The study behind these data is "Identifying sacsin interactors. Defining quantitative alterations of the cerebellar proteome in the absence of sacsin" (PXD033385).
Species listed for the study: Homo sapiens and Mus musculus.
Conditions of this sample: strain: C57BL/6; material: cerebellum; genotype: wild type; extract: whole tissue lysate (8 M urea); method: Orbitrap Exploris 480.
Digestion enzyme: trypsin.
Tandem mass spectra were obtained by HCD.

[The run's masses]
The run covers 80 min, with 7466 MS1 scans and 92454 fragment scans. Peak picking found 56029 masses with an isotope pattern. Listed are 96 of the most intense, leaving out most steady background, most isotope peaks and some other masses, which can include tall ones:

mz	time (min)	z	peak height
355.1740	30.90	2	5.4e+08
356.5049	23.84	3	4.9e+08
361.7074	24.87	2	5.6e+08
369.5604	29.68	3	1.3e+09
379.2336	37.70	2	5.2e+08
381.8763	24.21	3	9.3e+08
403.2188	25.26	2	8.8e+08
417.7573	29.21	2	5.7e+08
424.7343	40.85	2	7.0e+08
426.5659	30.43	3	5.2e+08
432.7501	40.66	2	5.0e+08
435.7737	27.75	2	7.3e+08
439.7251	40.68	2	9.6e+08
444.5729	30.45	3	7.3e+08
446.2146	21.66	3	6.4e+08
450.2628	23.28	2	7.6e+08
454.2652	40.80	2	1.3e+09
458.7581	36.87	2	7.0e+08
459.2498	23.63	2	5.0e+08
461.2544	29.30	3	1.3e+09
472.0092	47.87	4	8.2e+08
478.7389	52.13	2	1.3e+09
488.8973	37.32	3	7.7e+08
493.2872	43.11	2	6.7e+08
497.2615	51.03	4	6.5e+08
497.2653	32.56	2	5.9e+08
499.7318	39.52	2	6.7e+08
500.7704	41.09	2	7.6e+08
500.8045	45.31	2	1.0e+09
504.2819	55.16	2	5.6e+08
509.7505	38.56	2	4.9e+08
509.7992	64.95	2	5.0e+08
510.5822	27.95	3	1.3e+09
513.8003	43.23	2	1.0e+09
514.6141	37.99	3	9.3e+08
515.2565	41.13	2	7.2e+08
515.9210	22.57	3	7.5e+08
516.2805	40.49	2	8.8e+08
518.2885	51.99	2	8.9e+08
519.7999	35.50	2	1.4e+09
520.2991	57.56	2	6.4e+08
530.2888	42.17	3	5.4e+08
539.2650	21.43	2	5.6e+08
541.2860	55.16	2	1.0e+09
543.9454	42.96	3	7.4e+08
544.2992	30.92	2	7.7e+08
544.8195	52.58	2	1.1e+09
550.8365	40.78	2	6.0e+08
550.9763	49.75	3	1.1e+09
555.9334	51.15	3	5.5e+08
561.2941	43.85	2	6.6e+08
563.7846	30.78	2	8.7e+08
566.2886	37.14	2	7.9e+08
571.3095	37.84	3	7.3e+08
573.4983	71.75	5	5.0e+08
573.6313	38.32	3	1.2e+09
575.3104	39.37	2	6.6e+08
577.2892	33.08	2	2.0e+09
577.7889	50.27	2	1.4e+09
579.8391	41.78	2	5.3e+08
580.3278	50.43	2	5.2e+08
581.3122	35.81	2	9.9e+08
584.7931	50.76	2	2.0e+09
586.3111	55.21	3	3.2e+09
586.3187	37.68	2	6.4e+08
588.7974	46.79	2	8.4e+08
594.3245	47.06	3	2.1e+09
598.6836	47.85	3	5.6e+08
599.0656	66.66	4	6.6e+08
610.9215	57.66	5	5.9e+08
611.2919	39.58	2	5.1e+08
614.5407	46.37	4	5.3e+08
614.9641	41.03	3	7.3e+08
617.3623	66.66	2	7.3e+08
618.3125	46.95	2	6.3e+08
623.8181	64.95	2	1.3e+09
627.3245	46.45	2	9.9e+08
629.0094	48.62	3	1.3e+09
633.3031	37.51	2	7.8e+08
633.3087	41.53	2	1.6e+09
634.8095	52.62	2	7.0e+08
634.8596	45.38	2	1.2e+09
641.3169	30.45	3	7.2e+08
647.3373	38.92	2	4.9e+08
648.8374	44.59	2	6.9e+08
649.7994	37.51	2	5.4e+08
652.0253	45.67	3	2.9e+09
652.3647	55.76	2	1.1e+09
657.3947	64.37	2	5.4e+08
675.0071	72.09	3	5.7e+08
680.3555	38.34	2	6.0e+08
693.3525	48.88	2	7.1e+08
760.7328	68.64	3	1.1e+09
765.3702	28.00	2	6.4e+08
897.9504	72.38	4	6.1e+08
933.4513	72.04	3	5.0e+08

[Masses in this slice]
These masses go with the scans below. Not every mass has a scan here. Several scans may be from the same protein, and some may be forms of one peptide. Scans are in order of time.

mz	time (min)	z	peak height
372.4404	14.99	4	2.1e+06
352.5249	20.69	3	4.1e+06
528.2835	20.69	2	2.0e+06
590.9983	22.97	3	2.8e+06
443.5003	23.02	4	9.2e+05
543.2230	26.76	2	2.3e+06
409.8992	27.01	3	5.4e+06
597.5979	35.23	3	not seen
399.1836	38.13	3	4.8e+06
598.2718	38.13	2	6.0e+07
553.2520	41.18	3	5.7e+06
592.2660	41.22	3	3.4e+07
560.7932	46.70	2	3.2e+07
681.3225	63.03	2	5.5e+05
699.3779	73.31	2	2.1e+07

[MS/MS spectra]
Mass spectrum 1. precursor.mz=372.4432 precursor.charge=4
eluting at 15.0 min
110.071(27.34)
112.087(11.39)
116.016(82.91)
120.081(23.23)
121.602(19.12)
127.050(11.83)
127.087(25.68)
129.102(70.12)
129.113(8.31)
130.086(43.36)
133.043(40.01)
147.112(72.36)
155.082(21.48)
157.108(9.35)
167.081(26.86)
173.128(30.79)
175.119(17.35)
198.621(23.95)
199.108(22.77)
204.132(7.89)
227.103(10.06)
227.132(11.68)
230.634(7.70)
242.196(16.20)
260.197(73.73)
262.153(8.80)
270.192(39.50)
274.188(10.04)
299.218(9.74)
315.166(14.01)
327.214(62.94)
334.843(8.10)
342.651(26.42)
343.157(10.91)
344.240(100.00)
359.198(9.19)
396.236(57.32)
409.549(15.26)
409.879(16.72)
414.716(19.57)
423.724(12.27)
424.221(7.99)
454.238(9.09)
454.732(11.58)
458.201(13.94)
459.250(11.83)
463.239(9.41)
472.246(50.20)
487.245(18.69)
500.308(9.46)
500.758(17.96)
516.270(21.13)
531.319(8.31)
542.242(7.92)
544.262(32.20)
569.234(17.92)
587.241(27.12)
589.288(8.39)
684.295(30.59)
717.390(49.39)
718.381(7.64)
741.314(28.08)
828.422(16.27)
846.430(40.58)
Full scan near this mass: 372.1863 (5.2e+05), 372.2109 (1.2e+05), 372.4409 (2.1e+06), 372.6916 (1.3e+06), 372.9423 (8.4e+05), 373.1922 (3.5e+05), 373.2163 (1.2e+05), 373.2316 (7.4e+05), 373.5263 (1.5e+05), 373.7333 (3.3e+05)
Candidate: RLGC(cam)GPEGERDIK, 0.90
Source protein: Protein kinase C beta type (Prkcb, P68404)
Explained peaks:
260.20  y2
147.11  y1
129.10  y1-H2O
327.21  b3
472.25  y8²⁺
717.39  y6
130.09  y1-NH3
846.43  y7
133.04  immonium C(cam)
270.19  b2
544.26  b5
684.30  int PEGERD
127.09  b2-NH3²⁺
199.11  int PE-CO
155.08  int GP
516.27  a5
414.72  y7-H2O²⁺
487.25  b4
500.76  y9²⁺
828.42  y7-H2O
242.20  a2
315.17  y8³⁺
458.20  int GERD
423.72  y7²⁺
459.25  a4
112.09  immonium R-NH3
227.10  int PE
299.22  a3
463.24  y8-H2O²⁺
359.20  y6²⁺
129.11  a1
531.32  y4

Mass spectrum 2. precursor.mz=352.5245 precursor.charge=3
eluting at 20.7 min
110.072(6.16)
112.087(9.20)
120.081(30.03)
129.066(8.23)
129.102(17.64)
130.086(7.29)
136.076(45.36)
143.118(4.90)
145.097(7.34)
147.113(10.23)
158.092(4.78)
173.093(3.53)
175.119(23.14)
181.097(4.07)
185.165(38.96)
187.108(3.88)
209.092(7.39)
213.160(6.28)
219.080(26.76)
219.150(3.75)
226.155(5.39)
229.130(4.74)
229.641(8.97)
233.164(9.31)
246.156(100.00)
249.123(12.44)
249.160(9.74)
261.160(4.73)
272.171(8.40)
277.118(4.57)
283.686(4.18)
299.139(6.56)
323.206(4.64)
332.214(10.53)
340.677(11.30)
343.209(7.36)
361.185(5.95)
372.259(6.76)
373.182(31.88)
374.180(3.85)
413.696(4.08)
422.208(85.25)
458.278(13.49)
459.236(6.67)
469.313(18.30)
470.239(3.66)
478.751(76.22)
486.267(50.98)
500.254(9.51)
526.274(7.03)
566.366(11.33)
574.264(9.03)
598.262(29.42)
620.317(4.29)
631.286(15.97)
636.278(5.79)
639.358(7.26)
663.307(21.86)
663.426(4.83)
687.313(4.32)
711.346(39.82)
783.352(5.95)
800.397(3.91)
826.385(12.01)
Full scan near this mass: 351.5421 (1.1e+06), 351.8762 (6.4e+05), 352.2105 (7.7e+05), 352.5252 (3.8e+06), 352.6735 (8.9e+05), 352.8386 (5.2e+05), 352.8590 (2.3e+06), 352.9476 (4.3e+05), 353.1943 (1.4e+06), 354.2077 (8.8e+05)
Candidate: VLYYRDAR, 0.99
Source protein: Proteasome subunit beta type-4 (Psmb4, P99026)
Explained peaks:
246.16  y2
422.21  y6²⁺
478.75  y7²⁺
136.08  immonium Y
185.17  a2
598.26  int YYRD
175.12  y1
826.39  y6-NH3
340.68  y5²⁺
500.25  y4-NH3
112.09  immonium R-NH3
213.16  b2
361.19  y3
158.09  y1-NH3
229.13  y2-NH3
413.70  y6-NH3²⁺
181.10  y3²⁺
470.24  y7-NH3²⁺

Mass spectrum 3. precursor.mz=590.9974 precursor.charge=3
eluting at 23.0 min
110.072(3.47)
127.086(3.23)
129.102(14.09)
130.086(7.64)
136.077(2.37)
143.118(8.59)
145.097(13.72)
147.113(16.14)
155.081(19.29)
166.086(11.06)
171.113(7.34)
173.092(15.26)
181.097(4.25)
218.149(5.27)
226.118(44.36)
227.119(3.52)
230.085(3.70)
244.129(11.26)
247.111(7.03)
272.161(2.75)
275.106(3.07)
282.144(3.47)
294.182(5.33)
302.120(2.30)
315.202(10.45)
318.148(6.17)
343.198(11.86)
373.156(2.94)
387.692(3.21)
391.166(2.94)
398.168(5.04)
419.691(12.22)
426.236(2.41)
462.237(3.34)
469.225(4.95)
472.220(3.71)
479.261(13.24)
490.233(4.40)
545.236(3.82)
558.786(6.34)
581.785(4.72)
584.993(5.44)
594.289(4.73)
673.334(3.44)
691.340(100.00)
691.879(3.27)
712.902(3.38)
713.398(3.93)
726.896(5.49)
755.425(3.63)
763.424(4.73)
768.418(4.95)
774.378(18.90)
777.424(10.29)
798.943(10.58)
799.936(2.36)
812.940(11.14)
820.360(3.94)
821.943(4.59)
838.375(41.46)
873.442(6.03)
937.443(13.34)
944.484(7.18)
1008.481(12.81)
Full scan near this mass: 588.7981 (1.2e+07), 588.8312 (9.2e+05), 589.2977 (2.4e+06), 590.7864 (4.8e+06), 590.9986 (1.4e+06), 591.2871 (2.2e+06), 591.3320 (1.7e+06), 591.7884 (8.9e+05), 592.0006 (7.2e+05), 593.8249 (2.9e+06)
Candidate: LRNEVTVLRGENATAK, 0.90
Source protein: CAP-Gly domain-containing linker protein 1 (Clip1, Q922J3)
Explained peaks:
147.11  y1
129.10  y1-H2O
244.13  y5-NH3²⁺
812.94  b15²⁺
777.42  b14²⁺
130.09  y1-NH3
726.90  b13²⁺
584.99  precursor-H2O³⁺
218.15  y2
768.42  b14-H2O²⁺
713.40  b6
127.09  b2-NH3²⁺

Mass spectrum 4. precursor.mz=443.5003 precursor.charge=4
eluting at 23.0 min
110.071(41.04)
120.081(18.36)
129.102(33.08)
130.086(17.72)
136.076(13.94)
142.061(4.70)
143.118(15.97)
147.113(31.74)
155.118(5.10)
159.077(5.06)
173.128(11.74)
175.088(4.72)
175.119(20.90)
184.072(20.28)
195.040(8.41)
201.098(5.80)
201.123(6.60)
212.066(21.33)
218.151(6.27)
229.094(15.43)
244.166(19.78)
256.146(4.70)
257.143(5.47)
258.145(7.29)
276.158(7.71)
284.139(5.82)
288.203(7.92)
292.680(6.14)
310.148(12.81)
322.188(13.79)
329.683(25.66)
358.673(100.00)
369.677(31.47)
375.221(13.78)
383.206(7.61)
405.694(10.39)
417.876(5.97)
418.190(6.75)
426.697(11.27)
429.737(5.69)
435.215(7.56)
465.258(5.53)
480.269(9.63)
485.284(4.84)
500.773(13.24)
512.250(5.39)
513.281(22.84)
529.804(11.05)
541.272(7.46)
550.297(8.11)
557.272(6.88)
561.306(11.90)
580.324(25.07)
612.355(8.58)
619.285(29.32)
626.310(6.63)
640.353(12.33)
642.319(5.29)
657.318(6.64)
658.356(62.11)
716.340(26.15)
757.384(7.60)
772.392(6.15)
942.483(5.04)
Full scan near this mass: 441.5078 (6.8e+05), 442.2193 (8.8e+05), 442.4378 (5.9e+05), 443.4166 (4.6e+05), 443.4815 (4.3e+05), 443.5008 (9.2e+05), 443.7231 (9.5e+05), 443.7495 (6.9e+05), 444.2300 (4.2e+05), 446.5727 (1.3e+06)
Candidate: LRNEVTVLRGENATAK, 0.90
Source protein: CAP-Gly domain-containing linker protein 1 (Clip1, Q922J3)
Explained peaks:
129.10  y1-H2O
147.11  y1
580.32  y11²⁺
513.28  b4
130.09  y1-NH3
529.80  y10²⁺
480.27  y9²⁺
612.36  b5
201.12  y2-NH3
218.15  y2
257.14  b4²⁺
485.28  a4

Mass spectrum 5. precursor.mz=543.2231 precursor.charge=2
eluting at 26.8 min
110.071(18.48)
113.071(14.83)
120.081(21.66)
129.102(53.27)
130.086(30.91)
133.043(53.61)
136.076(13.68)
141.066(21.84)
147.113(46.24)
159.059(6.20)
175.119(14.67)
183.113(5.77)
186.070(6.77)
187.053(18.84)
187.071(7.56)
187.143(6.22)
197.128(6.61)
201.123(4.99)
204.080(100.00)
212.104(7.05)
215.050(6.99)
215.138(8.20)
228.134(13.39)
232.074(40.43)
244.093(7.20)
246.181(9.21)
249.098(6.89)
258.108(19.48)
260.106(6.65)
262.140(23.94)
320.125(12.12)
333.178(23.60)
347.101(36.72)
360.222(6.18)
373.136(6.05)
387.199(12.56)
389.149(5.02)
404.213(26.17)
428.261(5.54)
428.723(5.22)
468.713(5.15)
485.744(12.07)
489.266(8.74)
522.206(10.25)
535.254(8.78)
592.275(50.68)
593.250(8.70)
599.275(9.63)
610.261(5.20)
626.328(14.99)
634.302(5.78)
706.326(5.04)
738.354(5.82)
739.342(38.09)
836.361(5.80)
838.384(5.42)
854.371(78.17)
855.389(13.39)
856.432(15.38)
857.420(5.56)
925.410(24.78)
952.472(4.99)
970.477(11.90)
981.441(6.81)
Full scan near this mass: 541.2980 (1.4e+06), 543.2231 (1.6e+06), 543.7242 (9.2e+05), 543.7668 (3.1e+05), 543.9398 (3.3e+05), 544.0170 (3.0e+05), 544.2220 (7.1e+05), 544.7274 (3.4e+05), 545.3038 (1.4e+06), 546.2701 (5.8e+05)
Candidate: C(cam)ADFGMAADK, 0.99
Source protein: Propionyl-CoA carboxylase beta chain, mitochondrial (Pccb, Q99MN9)
Explained peaks:
204.08  a2
854.37  y8
133.04  a1
129.10  y1-H2O
592.28  y6
147.11  y1
232.07  b2
739.34  y7
347.10  b3
130.09  y1-NH3
404.21  y4
925.41  y9
262.14  y2
333.18  y3
120.08  immonium F
258.11  int AAD
320.13  int DFG
535.25  y5
187.07  int AD
260.11  int GMA
836.36  y8-H2O
389.15  int MAAD

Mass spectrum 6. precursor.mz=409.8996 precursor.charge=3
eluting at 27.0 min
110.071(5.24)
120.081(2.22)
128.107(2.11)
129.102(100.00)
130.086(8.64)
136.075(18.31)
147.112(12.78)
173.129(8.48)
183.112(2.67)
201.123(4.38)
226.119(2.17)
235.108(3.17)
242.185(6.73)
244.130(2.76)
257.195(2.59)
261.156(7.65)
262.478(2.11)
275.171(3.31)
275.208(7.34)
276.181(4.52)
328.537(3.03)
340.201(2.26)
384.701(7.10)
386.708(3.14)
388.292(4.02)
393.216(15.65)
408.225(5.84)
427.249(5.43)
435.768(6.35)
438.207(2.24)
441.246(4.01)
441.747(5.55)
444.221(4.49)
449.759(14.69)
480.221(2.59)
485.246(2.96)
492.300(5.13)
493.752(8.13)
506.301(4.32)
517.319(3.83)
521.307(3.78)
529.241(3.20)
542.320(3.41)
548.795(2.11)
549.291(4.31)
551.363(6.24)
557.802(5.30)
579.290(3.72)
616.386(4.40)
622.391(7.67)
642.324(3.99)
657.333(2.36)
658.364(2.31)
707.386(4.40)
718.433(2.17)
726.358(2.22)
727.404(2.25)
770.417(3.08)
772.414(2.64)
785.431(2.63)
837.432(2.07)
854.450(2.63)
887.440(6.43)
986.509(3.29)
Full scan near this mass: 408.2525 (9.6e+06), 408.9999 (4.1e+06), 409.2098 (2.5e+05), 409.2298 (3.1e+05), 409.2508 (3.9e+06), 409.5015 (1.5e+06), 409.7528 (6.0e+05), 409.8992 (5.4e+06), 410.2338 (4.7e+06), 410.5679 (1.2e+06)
Candidate: IKVDNHLFNK, 0.99
Source protein: Phosphatidylinositol 5-phosphate 4-kinase type-2 beta (Pip4k2b, Q80XI4) (or a close relative)
Explained peaks:
129.10  y1-H2O
147.11  y1
130.09  y1-NH3
493.75  y8²⁺
261.16  y2
242.19  b2
887.44  y7
408.23  y3
557.80  y9²⁺
110.07  immonium H
444.22  y7²⁺
707.39  b6
549.29  y9-NH3²⁺
521.31  y4
986.51  y8
386.71  y6²⁺
485.25  y8-NH3²⁺
244.13  y2-NH3
772.41  y6
480.22  int DNHL
658.36  y5
120.08  immonium F
548.80  y9-H2O²⁺

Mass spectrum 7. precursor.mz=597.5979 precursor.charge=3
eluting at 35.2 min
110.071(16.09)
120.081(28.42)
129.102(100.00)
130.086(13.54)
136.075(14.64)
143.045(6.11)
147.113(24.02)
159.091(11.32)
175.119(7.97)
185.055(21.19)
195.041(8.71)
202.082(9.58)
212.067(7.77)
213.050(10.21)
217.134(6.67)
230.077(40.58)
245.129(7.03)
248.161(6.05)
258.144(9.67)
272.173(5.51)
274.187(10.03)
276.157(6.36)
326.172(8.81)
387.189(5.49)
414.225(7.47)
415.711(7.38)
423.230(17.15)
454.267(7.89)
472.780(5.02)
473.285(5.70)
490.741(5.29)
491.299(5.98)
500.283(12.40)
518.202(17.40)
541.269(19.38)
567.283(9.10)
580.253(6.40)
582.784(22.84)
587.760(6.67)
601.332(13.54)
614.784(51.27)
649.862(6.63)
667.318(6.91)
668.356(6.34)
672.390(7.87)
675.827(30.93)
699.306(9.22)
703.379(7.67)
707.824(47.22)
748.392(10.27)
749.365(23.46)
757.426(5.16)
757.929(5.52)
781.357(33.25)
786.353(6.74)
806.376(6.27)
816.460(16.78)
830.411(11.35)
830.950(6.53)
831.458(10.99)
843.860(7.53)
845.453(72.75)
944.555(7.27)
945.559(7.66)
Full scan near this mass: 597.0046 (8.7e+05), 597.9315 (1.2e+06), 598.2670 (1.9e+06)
Candidate: DNFWM(ox)TRQEYQEK, 0.99
Source protein: Actin-related protein 2 (Actr2, P61161)
Explained peaks:
129.10  y1-H2O
614.78  y9²⁺
707.82  y10²⁺
230.08  b2
781.36  y11²⁺
675.83  y10-CH4SO²⁺
120.08  immonium F
147.11  y1
582.78  y9-CH4SO²⁺
541.27  y8²⁺
136.08  immonium Y
130.09  y1-NH3
159.09  immonium W
213.05  b2-NH3
258.14  y2-H2O
202.08  a2
699.31  y10-NH3²⁺
567.28  y4
212.07  b2-H2O
276.16  y2
806.38  y6-H2O
387.19  y3-NH3
490.74  y7²⁺

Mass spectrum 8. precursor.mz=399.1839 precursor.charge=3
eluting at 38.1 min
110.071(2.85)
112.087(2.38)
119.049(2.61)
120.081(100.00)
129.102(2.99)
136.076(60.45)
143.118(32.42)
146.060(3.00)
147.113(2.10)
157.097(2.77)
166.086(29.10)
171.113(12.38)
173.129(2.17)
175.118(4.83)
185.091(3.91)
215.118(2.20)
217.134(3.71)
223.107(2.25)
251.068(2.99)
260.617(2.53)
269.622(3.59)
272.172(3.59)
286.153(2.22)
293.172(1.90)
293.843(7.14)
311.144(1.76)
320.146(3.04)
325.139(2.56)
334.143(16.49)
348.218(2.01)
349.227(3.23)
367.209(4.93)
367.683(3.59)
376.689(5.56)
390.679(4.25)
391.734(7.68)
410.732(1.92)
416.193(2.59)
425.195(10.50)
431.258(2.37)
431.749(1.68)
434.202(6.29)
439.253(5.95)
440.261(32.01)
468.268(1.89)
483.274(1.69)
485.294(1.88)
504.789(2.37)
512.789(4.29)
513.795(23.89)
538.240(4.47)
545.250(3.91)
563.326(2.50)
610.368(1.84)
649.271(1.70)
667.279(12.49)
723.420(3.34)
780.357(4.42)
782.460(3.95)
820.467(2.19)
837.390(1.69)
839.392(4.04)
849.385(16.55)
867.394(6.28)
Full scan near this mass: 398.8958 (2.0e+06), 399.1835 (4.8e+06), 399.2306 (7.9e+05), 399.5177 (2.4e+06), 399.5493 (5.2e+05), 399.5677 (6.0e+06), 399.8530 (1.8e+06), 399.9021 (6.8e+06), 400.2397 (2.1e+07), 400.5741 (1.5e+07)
Candidate: ERHDELSYF, 0.99
Source protein: Cystatin-B (Cstb, Q62426)
Explained peaks:
120.08  immonium F
136.08  immonium Y
166.09  y1
849.39  b7-H2O
334.14  b5²⁺
667.28  b5
425.20  b7-H2O²⁺
434.20  b7²⁺
867.39  b7
538.24  b4
780.36  b6
390.68  b6²⁺
269.62  b4²⁺
110.07  immonium H
325.14  b5-H2O²⁺
260.62  b4-H2O²⁺
112.09  immonium R-NH3
286.15  b2
649.27  b5-H2O

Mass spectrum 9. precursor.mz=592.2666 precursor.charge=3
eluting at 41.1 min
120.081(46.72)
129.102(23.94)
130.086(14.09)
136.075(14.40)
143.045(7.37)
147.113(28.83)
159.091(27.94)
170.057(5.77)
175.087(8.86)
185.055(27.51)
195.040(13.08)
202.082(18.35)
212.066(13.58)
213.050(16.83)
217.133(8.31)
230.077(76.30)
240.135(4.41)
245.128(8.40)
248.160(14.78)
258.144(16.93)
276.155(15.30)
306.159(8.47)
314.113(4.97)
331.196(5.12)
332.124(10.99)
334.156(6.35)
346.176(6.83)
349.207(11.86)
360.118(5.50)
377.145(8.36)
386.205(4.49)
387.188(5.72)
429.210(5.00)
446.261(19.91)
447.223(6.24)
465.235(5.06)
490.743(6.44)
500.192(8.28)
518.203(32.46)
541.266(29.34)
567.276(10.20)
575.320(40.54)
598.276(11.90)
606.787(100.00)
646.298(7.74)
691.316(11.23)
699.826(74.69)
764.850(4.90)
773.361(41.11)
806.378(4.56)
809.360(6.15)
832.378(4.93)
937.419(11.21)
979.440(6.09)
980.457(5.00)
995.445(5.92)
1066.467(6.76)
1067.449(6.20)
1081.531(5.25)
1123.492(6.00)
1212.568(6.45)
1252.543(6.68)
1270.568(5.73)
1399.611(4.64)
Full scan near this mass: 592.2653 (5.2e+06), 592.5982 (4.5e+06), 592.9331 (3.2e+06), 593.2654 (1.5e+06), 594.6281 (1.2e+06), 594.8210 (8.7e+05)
Relative to scan 7, the neutral mass is about 15.99 Da lighter. The peaks in common include scan 7's b2, y1, y2, y4, y7²⁺ and y8²⁺. Moved by the same mass, divided by the ion's charge: that scan's y9²⁺ to 606.79, y10²⁺ to 699.83, y11²⁺ to 773.36.
Candidate: DNFWMTRQEYQEK, 0.99
Source protein: Actin-related protein 2 (Actr2, P61161)
Explained peaks:
606.79  y9²⁺
230.08  b2
699.83  y10²⁺
120.08  immonium F
773.36  y11²⁺
541.27  y8²⁺
147.11  y1
159.09  immonium W
129.10  y1-H2O
202.08  a2
258.14  y2-H2O
213.05  b2-NH3
276.16  y2
136.08  immonium Y
130.09  y1-NH3
212.07  b2-H2O
598.28  y9-NH3²⁺
691.32  y10-NH3²⁺
567.28  y4
306.16  int FW-CO
377.15  b3
1212.57  y9
490.74  y7²⁺
334.16  int FW
387.19  y3-NH3
360.12  b3-NH3
1081.53  y8
764.85  y11-NH3²⁺
386.21  y3-H2O

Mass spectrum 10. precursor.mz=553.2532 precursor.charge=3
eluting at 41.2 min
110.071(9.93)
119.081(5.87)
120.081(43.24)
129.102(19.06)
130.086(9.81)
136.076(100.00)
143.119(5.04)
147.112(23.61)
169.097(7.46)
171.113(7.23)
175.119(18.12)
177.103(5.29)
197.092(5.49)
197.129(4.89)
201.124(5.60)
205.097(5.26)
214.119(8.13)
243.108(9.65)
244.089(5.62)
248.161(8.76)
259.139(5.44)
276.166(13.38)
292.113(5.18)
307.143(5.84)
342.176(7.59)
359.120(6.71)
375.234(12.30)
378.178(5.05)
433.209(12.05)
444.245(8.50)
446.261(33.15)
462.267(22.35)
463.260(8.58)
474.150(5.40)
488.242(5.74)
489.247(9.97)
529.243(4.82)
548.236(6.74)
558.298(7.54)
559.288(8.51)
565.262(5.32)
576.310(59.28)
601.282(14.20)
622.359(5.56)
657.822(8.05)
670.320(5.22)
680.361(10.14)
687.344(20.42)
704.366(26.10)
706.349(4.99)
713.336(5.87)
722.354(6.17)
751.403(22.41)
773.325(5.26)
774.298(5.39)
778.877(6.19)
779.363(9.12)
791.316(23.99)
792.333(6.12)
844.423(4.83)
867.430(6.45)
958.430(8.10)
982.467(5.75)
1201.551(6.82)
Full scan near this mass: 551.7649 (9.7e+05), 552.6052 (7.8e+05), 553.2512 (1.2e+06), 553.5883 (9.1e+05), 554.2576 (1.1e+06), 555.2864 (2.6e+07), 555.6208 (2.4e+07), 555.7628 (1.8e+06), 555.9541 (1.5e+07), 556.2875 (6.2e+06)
Candidate: FGIDDQDYQNSVTR, 0.99
Source protein: Phosphatidylinositol 5-phosphate 4-kinase type-2 beta (Pip4k2b, Q80XI4)
Explained peaks:
136.08  immonium Y
576.31  y5
120.08  immonium F
704.37  y6
791.32  b7
462.27  y4
687.34  y6-NH3
175.12  y1
276.17  y2
375.23  y3
433.21  b4
243.11  int QN
559.29  y5-NH3
558.30  y5-H2O
171.11  int GI
548.24  b5
359.12  int DDQ
867.43  y7
982.47  y8
201.12  int VT
259.14  y2-NH3
474.15  int DDQD
774.30  b7-NH3
177.10  a2
205.10  b2
143.12  int GI-CO

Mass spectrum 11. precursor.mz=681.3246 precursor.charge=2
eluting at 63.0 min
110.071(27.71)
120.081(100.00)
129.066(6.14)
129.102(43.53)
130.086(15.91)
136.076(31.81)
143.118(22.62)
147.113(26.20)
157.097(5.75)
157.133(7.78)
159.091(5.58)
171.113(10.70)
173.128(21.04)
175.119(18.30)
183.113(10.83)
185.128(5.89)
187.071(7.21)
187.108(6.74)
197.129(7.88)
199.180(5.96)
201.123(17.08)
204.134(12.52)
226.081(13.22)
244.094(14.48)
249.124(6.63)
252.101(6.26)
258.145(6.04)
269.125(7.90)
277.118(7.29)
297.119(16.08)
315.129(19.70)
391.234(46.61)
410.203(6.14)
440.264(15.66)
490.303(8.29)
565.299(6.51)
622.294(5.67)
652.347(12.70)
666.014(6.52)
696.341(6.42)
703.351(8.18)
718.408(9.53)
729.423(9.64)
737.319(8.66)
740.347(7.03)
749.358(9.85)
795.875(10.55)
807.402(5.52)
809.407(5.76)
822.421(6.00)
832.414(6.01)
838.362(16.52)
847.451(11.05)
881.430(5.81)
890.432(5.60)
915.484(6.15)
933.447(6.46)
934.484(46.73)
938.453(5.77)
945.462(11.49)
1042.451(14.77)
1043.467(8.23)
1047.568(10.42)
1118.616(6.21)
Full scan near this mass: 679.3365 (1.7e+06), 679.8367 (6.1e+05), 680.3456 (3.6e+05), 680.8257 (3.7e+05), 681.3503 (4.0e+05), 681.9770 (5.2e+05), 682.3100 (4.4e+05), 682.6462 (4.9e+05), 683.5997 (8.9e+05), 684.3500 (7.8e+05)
Candidate: EFFEIMPSYAK, 0.85
Source protein: Propionyl-CoA carboxylase beta chain, mitochondrial (Pccb, Q99MN9)
Explained peaks:
120.08  immonium F
129.10  y1-H2O
136.08  immonium Y
147.11  y1
201.12  y2-NH3
130.09  y1-NH3
277.12  b2
249.12  a2
565.30  y5
696.34  y6
938.45  y8
809.41  y7
Further peaks fit a co-eluting peptide: ENALSELDVPFK/2 at m/z 681.35, with b2 244.09, b3 315.13, y3 391.23, y4 490.30, y7 847.45, y8 934.48, y9 1047.57, y10 1118.62

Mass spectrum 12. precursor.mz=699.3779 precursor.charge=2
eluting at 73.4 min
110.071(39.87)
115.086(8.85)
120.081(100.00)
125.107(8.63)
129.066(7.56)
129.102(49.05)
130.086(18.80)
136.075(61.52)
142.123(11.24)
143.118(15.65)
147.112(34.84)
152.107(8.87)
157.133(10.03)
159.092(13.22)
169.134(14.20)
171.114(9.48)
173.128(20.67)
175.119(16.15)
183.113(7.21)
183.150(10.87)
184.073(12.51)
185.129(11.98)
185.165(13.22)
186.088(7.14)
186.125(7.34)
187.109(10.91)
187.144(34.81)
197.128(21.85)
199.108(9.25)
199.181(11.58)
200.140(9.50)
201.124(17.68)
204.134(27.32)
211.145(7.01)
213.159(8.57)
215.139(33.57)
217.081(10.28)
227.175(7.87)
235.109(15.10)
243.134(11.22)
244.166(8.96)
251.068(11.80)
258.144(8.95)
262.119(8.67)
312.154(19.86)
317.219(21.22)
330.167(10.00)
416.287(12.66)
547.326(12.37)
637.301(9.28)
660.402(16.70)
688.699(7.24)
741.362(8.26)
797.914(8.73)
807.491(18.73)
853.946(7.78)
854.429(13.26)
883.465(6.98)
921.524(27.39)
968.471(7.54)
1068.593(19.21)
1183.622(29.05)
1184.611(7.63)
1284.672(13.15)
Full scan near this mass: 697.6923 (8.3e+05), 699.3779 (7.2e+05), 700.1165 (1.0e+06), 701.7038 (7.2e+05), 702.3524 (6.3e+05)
Candidate: LTDFNFLMVLGK, 0.99
Source protein: Protein kinase C beta type (Prkcb, P68404) (or a close relative)
Explained peaks:
120.08  immonium F
129.10  y1-H2O
147.11  y1
187.14  a2
215.14  b2
1183.62  y10
921.52  y8
204.13  y2
197.13  b2-H2O
317.22  y3
312.15  b3-H2O
1068.59  y9
130.09  y1-NH3
807.49  y7
143.12  int LG-CO
185.17  int VL-CO
1284.67  y11
416.29  y4
547.33  y5
187.11  y2-NH3
217.08  int TD
330.17  b3
171.11  int LG
262.12  int FN
213.16  int VL
186.13  y2-H2O

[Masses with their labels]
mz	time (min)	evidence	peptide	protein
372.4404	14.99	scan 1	RLGC(cam)GPEGERDIK	Prkcb
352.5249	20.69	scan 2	VLYYRDAR	Psmb4
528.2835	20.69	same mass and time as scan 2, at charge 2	VLYYRDAR	Psmb4
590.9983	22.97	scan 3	LRNEVTVLRGENATAK	Clip1
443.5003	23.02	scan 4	LRNEVTVLRGENATAK	Clip1
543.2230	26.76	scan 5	C(cam)ADFGMAADK	Pccb
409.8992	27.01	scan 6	IKVDNHLFNK	Pip4k2b (or a close relative)
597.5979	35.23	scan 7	DNFWM(ox)TRQEYQEK	Actr2
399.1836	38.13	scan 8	ERHDELSYF	Cstb
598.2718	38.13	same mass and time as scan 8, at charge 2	ERHDELSYF	Cstb
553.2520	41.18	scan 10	FGIDDQDYQNSVTR	Pip4k2b
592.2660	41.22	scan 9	DNFWMTRQEYQEK	Actr2
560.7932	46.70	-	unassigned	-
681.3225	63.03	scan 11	EFFEIMPSYAK	Pccb
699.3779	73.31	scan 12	LTDFNFLMVLGK	Prkcb (or a close relative)

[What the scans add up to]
- Scans 1 and 12: 2 peptides of Protein kinase C beta type (Prkcb, P68404). These scans cover residues 339-350 and 583-595 of its 671 residues. 1 of the peptides could also come from a close relative.
- Scans 5 and 11: 2 peptides of Propionyl-CoA carboxylase beta chain, mitochondrial (Pccb, Q99MN9). These scans cover residues 92-101 and 330-340 of its 541 residues.
- Scans 6 and 10: 2 peptides of Phosphatidylinositol 5-phosphate 4-kinase type-2 beta (Pip4k2b, Q80XI4). These scans cover residues 77-86 and 110-123 of its 416 residues. 1 of the peptides could also come from a close relative.